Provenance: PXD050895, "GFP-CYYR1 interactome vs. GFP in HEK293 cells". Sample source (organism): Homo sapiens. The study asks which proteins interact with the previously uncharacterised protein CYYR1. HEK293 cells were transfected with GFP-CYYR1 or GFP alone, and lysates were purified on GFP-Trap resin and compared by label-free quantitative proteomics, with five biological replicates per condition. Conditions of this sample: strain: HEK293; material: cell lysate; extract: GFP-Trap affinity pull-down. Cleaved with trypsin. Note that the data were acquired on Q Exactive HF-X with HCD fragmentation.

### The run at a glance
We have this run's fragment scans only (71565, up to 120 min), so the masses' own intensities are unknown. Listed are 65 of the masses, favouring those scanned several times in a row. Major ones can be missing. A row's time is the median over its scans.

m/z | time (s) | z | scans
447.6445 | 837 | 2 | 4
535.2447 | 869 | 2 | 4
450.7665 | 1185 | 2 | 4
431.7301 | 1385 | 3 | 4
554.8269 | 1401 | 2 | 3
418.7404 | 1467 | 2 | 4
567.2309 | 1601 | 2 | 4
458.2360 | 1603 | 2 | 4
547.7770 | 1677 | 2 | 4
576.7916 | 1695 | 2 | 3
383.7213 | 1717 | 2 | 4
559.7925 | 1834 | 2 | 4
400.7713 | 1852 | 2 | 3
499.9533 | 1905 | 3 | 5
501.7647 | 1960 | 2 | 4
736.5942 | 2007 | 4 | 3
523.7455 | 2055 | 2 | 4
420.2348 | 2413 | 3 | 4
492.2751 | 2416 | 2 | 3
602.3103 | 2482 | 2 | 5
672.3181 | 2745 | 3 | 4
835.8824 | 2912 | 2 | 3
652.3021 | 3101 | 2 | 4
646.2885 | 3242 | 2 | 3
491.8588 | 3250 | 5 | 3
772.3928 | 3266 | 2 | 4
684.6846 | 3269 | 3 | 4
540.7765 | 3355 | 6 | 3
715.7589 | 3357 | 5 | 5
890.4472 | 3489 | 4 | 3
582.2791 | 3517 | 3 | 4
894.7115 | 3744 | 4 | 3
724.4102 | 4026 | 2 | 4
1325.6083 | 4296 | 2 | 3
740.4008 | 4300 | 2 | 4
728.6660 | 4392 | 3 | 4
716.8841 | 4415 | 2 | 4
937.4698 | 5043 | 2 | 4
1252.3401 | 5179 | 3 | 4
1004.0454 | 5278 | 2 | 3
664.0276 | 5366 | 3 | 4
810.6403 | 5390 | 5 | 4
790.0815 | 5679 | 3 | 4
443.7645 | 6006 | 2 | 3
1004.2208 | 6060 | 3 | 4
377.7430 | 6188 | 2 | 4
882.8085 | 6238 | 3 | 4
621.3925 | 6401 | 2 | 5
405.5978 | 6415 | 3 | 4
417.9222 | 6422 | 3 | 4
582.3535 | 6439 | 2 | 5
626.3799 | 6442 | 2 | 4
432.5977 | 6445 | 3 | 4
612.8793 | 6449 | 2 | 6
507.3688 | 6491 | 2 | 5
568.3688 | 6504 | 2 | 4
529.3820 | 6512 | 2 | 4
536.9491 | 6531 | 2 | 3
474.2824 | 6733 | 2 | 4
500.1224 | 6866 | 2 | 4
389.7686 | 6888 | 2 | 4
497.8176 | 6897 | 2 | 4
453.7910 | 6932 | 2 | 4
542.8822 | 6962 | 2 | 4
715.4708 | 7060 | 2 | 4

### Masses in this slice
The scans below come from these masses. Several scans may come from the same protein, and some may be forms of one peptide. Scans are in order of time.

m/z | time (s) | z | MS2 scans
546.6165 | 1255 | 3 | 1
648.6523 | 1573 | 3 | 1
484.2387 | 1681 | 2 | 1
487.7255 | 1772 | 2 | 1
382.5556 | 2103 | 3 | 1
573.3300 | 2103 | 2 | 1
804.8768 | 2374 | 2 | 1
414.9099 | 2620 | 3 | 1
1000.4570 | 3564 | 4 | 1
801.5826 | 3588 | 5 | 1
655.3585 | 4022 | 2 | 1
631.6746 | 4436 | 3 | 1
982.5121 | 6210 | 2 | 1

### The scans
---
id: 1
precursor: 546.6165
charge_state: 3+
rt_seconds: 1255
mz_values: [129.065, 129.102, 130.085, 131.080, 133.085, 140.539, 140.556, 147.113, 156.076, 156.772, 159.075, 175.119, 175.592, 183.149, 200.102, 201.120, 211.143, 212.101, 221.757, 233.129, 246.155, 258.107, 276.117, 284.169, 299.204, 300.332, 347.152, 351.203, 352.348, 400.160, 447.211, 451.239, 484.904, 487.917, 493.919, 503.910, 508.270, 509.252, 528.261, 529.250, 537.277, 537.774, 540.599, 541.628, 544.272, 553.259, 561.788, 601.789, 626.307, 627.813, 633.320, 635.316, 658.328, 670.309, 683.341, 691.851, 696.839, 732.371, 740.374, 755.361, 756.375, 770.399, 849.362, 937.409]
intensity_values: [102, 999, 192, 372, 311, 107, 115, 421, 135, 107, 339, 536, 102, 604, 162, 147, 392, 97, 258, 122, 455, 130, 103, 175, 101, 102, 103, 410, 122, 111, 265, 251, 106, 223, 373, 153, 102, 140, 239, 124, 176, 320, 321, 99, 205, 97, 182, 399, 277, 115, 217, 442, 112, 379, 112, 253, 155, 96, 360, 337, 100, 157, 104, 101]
Fragment annotation:
| m/z | ion |
|---|---|
| 175.119 | y1 |
| 246.155 | y2 |
| 351.203 | y6++ |
| 451.239 | y8++ |
| 544.272 | y10++ |
| 601.789 | y11++ |
| 670.309 | y12++ |
| 447.211 | y12+++ |
| 484.904 | y13+++ |
| 755.361 | y14++ |
| 503.910 | y14+++ |
| 299.204 | b3 |
| 937.409 | b9 |
| 696.839 | b13++ |
| 732.371 | b14++ |
| 540.599 | parent-H2O+++ |
| 258.107 | int. ADA |
Putative peptide: KGIHDADAEARVEAR
How sure: almost certain, 99%
Also possible: none close

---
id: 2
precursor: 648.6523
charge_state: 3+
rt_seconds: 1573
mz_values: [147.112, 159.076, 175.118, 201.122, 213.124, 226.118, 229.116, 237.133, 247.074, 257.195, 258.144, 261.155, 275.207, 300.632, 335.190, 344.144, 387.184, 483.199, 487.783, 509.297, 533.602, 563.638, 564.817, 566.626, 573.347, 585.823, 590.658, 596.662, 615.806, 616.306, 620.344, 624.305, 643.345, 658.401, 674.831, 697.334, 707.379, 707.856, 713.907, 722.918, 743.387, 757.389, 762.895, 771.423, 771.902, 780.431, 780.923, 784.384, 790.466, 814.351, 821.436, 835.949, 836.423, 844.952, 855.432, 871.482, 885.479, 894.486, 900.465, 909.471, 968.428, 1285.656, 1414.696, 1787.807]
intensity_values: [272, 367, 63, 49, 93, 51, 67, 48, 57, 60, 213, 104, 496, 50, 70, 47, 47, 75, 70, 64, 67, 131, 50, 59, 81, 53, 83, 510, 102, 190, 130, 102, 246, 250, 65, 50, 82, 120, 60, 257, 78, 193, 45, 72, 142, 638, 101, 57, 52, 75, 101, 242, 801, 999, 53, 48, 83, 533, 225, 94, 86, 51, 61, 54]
Fragment annotation:
| m/z | ion |
|---|---|
| 147.112 | y1 |
| 261.155 | y2 |
| 784.384 | y7 |
| 855.432 | y8 |
| 674.831 | y13++ |
| 533.602 | y15+++ |
| 566.626 | y16+++ |
| 247.074 | b2 |
| 483.199 | b4 |
| 697.334 | b6 |
Putative peptide: MDVHITPGTHASEHAVNK
How sure: highly likely, 90%
Also possible: none close

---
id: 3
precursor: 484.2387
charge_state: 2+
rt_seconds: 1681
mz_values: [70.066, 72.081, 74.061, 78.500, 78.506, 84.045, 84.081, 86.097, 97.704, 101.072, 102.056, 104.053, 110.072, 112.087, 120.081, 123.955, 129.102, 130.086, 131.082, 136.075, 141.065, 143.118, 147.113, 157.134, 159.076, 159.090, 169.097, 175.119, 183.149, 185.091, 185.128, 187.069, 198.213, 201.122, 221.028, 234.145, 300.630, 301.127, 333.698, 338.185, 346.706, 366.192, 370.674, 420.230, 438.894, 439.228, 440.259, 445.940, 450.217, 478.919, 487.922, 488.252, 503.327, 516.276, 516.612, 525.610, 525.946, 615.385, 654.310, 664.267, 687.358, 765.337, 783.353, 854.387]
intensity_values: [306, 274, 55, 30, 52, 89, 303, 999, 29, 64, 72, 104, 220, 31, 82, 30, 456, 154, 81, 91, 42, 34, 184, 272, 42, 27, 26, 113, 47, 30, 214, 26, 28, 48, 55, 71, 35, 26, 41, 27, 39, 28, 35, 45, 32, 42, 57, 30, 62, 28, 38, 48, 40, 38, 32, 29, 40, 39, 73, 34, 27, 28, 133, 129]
Fragment annotation:
| m/z | ion |
|---|---|
| 147.113 | y1 |
| 234.145 | y2 |
| 450.217 | y4 |
| 654.310 | y6 |
| 783.353 | y7 |
| 854.387 | y8 |
| 185.128 | b2 |
| 129.102 | y1-H2O |
| 130.086 | y1-NH3 |
| 765.337 | y7-H2O |
| 157.134 | a2 |
| 84.045 | E-H2O immonium |
| 84.081 | K-NH3 immonium |
| 86.097 | L/I immonium |
| 102.056 | E immonium |
| 120.081 | F immonium |
Putative peptide: IAEGFSESK
How sure: almost certain, 99%
Also possible: none close

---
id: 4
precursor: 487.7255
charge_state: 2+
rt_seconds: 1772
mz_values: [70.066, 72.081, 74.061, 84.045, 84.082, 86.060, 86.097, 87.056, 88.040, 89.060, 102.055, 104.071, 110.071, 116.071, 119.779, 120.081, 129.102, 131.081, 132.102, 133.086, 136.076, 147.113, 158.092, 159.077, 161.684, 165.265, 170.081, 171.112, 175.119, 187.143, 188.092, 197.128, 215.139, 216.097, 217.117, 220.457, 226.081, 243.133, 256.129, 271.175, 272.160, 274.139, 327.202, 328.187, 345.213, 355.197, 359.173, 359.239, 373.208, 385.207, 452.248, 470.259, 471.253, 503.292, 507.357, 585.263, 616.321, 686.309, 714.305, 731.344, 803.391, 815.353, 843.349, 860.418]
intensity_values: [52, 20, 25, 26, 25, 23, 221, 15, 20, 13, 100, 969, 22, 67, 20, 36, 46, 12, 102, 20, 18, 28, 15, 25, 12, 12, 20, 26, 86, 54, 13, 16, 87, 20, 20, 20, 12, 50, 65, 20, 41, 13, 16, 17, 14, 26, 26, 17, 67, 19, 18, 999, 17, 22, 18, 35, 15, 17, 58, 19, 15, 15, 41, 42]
Fragment annotation:
| m/z | ion |
|---|---|
| 132.102 | y1 |
| 585.263 | b5 |
| 714.305 | b6 |
| 843.349 | b7 |
| 243.133 | y2-H2O |
| 686.309 | a6 |
| 815.353 | a7 |
| 70.066 | P immonium |
| 84.045 | E-H2O immonium |
| 86.097 | L/I immonium |
| 88.040 | D immonium |
| 102.055 | E immonium |
Putative peptide: SRDPEEEL
How sure: highly likely, 90%
Also possible: none close

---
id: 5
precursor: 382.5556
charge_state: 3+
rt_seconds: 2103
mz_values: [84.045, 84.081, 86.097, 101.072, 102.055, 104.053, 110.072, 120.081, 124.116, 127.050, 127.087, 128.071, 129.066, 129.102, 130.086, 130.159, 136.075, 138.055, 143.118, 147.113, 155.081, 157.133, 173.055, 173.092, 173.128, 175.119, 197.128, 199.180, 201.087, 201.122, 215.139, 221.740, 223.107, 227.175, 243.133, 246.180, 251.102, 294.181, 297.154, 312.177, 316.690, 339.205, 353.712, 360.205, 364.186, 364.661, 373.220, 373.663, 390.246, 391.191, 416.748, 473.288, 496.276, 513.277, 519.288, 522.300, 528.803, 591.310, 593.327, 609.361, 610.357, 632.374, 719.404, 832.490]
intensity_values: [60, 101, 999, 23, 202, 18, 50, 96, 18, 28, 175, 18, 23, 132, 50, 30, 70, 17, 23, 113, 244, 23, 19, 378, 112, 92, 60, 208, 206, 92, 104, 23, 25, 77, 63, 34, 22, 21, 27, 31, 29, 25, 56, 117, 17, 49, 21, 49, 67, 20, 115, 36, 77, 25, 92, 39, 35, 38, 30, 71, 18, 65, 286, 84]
Fragment annotation:
| m/z | ion |
|---|---|
| 147.113 | y1 |
| 390.246 | y3 |
| 519.288 | y4 |
| 632.374 | y5 |
| 316.690 | y5++ |
| 719.404 | y6 |
| 360.205 | y6++ |
| 832.490 | y7 |
| 416.748 | y7++ |
| 473.288 | y8++ |
| 201.087 | b2 |
| 129.102 | y1-H2O |
| 130.086 | y1-NH3 |
| 373.220 | y3-NH3 |
| 528.803 | y9-H2O++ |
| 496.276 | b5-H2O |
| 609.361 | b6-H2O |
| 173.092 | a2 |
| 173.128 | int. LS-CO |
| 199.180 | int. IL-CO |
| 201.122 | int. LS |
| 215.139 | int. EI-CO |
| 227.175 | int. IL |
| 243.133 | int. EI |
| 84.045 | E-H2O immonium |
| 84.081 | K-NH3 immonium |
| 86.097 | L/I immonium |
| 102.055 | E immonium |
Putative peptide: AEILSLESRK
How sure: almost certain, 99%
Also possible: none close

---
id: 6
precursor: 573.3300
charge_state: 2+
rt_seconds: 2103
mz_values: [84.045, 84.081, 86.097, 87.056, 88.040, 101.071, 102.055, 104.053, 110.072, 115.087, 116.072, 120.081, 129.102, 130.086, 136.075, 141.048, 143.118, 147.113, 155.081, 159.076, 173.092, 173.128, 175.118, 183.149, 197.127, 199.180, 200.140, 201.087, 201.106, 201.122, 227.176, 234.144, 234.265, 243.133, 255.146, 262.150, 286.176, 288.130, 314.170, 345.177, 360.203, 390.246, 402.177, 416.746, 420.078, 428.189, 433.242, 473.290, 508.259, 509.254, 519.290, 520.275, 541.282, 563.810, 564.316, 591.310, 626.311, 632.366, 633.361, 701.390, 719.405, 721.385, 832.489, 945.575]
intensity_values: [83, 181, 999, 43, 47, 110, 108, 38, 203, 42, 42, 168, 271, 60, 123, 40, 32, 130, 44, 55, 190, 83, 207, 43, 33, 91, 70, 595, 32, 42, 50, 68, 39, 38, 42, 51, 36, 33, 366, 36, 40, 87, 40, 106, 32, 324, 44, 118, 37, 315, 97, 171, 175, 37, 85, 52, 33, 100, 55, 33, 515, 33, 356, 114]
The same neutral mass as scan 5, in a different charge state and at about the same time. Shared peaks include scan 5's y3, y4, y5, y6, y6++, y7, y7++ and y8++.
Fragment annotation:
| m/z | ion |
|---|---|
| 147.113 | y1 |
| 390.246 | y3 |
| 519.290 | y4 |
| 632.366 | y5 |
| 719.405 | y6 |
| 360.203 | y6++ |
| 832.489 | y7 |
| 416.746 | y7++ |
| 945.575 | y8 |
| 473.290 | y8++ |
| 201.087 | b2 |
| 314.170 | b3 |
| 129.102 | y1-H2O |
| 130.086 | y1-NH3 |
| 701.390 | y6-H2O |
| 173.092 | a2 |
| 286.176 | a3 |
| 173.128 | int. LS-CO |
| 199.180 | int. IL-CO |
| 201.122 | int. LS |
| 227.176 | int. IL |
| 243.133 | int. EI |
| 84.045 | E-H2O immonium |
| 84.081 | K-NH3 immonium |
| 86.097 | L/I immonium |
| 102.055 | E immonium |
Putative peptide: AEILSLESRK
How sure: almost certain, 99%
Also possible: none close

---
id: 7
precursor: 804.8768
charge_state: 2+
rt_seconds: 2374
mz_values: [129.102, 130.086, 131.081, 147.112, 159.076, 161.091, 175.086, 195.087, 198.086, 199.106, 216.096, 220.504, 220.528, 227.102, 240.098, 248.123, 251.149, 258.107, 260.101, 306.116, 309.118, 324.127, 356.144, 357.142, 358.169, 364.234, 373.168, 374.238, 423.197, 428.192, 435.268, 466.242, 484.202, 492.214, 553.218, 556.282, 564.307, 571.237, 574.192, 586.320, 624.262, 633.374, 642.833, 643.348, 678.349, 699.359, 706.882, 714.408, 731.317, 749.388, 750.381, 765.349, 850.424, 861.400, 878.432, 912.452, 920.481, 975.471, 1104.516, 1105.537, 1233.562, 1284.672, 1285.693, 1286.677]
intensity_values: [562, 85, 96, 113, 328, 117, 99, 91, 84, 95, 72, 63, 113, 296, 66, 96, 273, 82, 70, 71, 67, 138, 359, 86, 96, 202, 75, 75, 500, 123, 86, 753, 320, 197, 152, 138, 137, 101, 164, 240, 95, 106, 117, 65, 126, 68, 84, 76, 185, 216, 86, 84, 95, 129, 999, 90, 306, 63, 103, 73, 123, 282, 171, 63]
Fragment annotation:
| m/z | ion |
|---|---|
| 161.091 | y2 |
| 248.123 | y3 |
| 731.317 | y7 |
| 251.149 | b2 |
| 364.234 | b3 |
| 435.268 | b4 |
| 564.307 | b5 |
| 678.349 | b6 |
| 749.388 | b7 |
| 878.432 | b8 |
| 975.471 | b9 |
| 1104.516 | b10 |
| 1233.562 | b11 |
| 358.169 | y4-H2O |
| 861.400 | b8-NH3 |
| 356.144 | int. EPE |
| 484.202 | int. PEEQ |
Putative peptide: LHLAENAEPEEQSAA
How sure: almost certain, 99%
Also possible: none close

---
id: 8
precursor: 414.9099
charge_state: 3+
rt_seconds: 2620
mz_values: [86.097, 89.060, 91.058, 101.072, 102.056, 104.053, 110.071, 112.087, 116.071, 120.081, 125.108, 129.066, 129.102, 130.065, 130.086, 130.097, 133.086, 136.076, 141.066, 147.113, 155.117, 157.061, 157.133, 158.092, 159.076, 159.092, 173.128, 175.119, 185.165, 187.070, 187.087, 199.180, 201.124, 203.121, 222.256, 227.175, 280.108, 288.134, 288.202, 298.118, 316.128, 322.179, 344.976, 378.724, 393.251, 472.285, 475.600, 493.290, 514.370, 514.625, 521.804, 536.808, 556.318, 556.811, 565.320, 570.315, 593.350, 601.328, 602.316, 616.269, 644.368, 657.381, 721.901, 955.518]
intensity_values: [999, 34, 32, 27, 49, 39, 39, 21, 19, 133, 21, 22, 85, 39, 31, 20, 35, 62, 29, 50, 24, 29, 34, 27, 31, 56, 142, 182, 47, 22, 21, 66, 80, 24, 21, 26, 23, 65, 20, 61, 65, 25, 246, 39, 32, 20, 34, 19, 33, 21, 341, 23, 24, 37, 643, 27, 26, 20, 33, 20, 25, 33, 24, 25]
Fragment annotation:
| m/z | ion |
|---|---|
| 175.119 | y1 |
| 288.202 | y2 |
| 514.370 | y4 |
| 393.251 | y6++ |
| 493.290 | y8++ |
| 521.804 | y9++ |
| 565.320 | y10++ |
| 201.124 | b2 |
| 955.518 | b9 |
| 158.092 | y1-NH3 |
| 556.318 | y10-H2O++ |
| 556.811 | y10-NH3++ |
| 173.128 | a2 |
| 101.072 | int. GA-CO |
| 129.066 | int. GA |
| 199.180 | int. LL-CO |
| 227.175 | int. LL |
| 86.097 | L/I immonium |
| 102.056 | E immonium |
| 112.087 | R-NH3 immonium |
Putative peptide: LSGAERDLLLR
How sure: almost certain, 99%
Also possible: none close

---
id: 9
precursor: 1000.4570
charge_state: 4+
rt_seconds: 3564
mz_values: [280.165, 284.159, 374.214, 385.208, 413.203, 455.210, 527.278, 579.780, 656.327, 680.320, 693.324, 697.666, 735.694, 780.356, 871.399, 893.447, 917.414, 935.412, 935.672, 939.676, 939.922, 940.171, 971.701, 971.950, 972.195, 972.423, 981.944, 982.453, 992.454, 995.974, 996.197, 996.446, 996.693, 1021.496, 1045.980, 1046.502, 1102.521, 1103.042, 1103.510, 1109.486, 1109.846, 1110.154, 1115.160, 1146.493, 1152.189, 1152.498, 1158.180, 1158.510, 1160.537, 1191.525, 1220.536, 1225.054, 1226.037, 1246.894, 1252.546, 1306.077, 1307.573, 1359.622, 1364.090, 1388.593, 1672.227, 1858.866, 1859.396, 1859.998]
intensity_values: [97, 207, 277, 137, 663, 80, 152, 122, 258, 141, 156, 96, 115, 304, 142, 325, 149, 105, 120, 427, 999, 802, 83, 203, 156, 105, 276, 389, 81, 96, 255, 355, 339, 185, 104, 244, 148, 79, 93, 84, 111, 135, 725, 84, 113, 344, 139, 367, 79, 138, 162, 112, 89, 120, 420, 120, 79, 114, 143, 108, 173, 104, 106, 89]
Fragment annotation:
| m/z | ion |
|---|---|
| 374.214 | y3 |
| 693.324 | y6 |
| 780.356 | y7 |
| 893.447 | y8 |
| 1021.496 | y9 |
| 579.780 | y10++ |
| 1359.622 | y12 |
| 680.320 | y12++ |
| 917.414 | y17++ |
| 981.944 | y18++ |
| 1045.980 | y19++ |
| 697.666 | y19+++ |
| 1102.521 | y20++ |
| 1306.077 | y23++ |
| 1672.227 | y29++ |
| 1115.160 | y29+++ |
| 1158.180 | y30+++ |
| 1252.546 | y33+++ |
| 527.278 | b5 |
| 656.327 | b6 |
| 1388.593 | b12 |
| 1364.090 | b24++ |
| 995.974 | parent-H2O++++ |
| 996.197 | parent-NH3++++ |
| 284.159 | int. PSV |
| 455.210 | int. EPVE |
| 982.453 | y18++ M+1 |
| 996.446 | parent-NH3++++ M+1 |
| 996.693 | parent-NH3++++ M+2 |
| 1158.510 | y30+++ M+1 |
Putative peptide: DKPSVEPVEEYDYEDLKESSNSVSNHQLSGFDQAR
How sure: highly likely, 90%
Also possible: none close

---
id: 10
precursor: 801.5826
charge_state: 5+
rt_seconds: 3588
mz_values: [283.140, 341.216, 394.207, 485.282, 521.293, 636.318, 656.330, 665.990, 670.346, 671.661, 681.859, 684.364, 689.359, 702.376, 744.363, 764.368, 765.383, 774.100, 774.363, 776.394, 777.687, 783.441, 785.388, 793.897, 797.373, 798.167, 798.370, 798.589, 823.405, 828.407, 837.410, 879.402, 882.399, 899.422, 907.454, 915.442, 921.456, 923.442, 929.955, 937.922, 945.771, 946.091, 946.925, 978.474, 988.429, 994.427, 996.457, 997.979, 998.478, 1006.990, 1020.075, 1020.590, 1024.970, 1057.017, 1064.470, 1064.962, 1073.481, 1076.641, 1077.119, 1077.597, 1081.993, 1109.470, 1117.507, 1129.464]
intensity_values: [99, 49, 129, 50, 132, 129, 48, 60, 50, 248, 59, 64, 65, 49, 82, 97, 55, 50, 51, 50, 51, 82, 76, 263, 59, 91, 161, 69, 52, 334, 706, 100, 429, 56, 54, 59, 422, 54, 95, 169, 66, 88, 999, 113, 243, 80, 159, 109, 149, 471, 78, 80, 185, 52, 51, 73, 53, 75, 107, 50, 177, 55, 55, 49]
Fragment annotation:
| m/z | ion |
|---|---|
| 521.293 | y5 |
| 636.318 | y6 |
| 764.368 | y7 |
| 879.402 | y8 |
| 994.427 | y9 |
| 882.399 | y16++ |
| 946.925 | y17++ |
| 996.457 | y18++ |
| 1024.970 | y19++ |
| 1081.993 | y20++ |
| 1117.507 | y21++ |
| 777.687 | y22+++ |
| 988.429 | b9 |
| 744.363 | b13++ |
| 793.897 | b14++ |
| 837.410 | b15++ |
| 921.456 | b17++ |
| 978.474 | b18++ |
| 1006.990 | b19++ |
| 671.661 | b19+++ |
| 937.922 | y17-H2O++ |
| 1073.481 | y20-NH3++ |
| 785.388 | b14-NH3++ |
| 828.407 | b15-H2O++ |
| 997.979 | b19-H2O++ |
| 998.478 | b19-NH3++ |
| 798.167 | parent-NH3^5 |
| 283.140 | int. PAN |
| 798.370 | parent-NH3^5 M+1 |
Putative peptide: EGNRDTSLDFRPVVSPANGVEGVRVDQDDDQDSSSLK
How sure: highly likely, 90%
Also possible: none close

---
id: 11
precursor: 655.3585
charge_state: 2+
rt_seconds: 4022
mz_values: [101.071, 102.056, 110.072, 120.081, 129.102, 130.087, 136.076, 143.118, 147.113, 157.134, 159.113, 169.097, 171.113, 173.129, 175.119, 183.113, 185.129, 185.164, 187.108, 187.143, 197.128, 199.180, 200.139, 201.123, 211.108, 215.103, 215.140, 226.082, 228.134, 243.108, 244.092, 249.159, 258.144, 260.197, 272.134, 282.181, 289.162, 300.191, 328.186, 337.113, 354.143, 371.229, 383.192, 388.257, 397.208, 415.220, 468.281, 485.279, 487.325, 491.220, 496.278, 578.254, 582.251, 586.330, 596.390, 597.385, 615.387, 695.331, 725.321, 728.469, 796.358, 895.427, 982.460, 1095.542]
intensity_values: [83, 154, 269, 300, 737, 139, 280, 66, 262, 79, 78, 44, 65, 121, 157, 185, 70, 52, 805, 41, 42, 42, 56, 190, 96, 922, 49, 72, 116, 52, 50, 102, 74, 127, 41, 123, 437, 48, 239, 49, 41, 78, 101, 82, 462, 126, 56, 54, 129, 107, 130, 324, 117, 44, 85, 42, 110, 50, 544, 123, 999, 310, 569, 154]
Fragment annotation:
| m/z | ion |
|---|---|
| 147.113 | y1 |
| 260.197 | y2 |
| 388.257 | y3 |
| 487.325 | y4 |
| 615.387 | y5 |
| 728.469 | y6 |
| 211.108 | b2 |
| 582.251 | b5 |
| 695.331 | b6 |
| 129.102 | y1-H2O |
| 130.087 | y1-NH3 |
| 371.229 | y3-NH3 |
| 183.113 | a2 |
| 101.071 | Q immonium |
| 102.056 | E immonium |
Putative peptide: (-17.03)-QVENQLQVQLK
How sure: highly likely, 90%
Also possible: none close
Another precursor seems to contribute: DVLSVAFSSDNR [z=2] - y1 175.119, b2 215.103, y2 289.162, b3 328.186, b4 415.220, y4 491.220, y5 578.254, y6 725.321, y7 796.358, y8 895.427, y9 982.460, y10 1095.542

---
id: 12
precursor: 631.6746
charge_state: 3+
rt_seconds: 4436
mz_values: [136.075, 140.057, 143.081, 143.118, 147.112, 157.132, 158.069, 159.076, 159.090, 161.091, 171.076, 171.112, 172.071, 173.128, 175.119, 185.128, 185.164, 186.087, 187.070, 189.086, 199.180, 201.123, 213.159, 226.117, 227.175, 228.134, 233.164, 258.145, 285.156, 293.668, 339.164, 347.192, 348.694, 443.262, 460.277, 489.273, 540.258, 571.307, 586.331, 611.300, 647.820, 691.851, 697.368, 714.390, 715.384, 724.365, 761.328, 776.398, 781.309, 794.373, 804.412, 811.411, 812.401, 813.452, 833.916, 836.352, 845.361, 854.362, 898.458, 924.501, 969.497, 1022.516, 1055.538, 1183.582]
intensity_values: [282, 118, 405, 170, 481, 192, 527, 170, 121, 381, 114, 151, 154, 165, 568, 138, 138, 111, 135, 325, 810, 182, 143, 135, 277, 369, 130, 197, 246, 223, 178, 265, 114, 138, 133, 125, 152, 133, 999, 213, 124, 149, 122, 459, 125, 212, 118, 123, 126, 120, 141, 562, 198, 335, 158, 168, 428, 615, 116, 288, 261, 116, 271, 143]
Fragment annotation:
| m/z | ion |
|---|---|
| 175.119 | y1 |
| 540.258 | y4 |
| 611.300 | y5 |
| 811.411 | y7 |
| 924.501 | y8 |
| 1055.538 | y9 |
| 1183.582 | y10 |
| 691.851 | y12++ |
| 833.916 | y15++ |
| 227.175 | b2 |
| 647.820 | y11-NH3++ |
| 199.180 | a2 |
| 285.156 | int. LNG |
Putative peptide: LLNGLAQQMISLANNHR
How sure: almost certain, 99%
Also possible: none close

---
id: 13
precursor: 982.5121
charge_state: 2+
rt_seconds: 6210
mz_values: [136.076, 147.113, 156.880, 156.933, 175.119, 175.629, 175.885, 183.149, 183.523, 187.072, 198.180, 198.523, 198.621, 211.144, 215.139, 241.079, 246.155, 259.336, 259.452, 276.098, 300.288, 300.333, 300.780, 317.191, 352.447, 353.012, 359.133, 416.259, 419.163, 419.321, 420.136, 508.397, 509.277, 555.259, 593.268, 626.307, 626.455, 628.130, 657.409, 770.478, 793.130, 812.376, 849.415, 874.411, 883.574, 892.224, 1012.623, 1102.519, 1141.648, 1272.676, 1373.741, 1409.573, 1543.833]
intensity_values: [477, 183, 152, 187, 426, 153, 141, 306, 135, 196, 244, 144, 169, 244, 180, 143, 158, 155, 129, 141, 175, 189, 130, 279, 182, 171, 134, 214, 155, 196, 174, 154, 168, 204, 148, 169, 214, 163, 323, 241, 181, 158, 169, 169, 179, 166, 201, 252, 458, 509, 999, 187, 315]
Fragment annotation:
| m/z | ion |
|---|---|
| 175.119 | y1 |
| 246.155 | y2 |
| 317.191 | y3 |
| 416.259 | y4 |
| 657.409 | y6 |
| 770.478 | y7 |
| 883.574 | y8 |
| 1012.623 | y9 |
| 1141.648 | y10 |
| 1272.676 | y11 |
| 1373.741 | y12 |
| 1543.833 | y14 |
| 276.098 | int. M(+15.99)AG |
Putative peptide: TTM(+15.99)AGLTMEELIQLVAAR
How sure: almost certain, 99%
Also possible: none close

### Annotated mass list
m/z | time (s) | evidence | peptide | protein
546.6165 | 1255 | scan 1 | KGIHDADAEARVEAR | CLASP2
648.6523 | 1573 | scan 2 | MDVHITPGTHASEHAVNK | CIAO2B
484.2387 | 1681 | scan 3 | IAEGFSESK | KCTD3
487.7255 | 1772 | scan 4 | SRDPEEEL | RAD51C
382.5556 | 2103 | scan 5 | AEILSLESRK | RNF214
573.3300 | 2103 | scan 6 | AEILSLESRK | RNF214
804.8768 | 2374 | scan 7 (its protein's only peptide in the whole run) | LHLAENAEPEEQSAA | CCDC28B (rests on one peptide)
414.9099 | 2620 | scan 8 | LSGAERDLLLR | KBTBD11
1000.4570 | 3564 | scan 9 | DKPSVEPVEEYDYEDLKESSNSVSNHQLSGFDQAR | HBS1L
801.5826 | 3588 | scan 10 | EGNRDTSLDFRPVVSPANGVEGVRVDQDDDQDSSSLK | RNF214
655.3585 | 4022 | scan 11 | (-17.03)-QVENQLQVQLK | RNF214
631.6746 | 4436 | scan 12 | LLNGLAQQMISLANNHR | RAD51C
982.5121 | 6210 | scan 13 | TTM(+15.99)AGLTMEELIQLVAAR | RNF214

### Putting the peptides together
- Scans 4 and 12: 2 peptides of DNA repair protein RAD51 homolog 3 (RAD51C, O43502). These scans cover residues 261-277 and 369-376 of its 376 residues.
- Scans 5, 6, 10, 11 and 13: 4 peptides of RING finger protein 214 (RNF214, Q8ND24). These scans cover residues 162-198, 249-259, 351-360 and 586-603 of its 703 residues.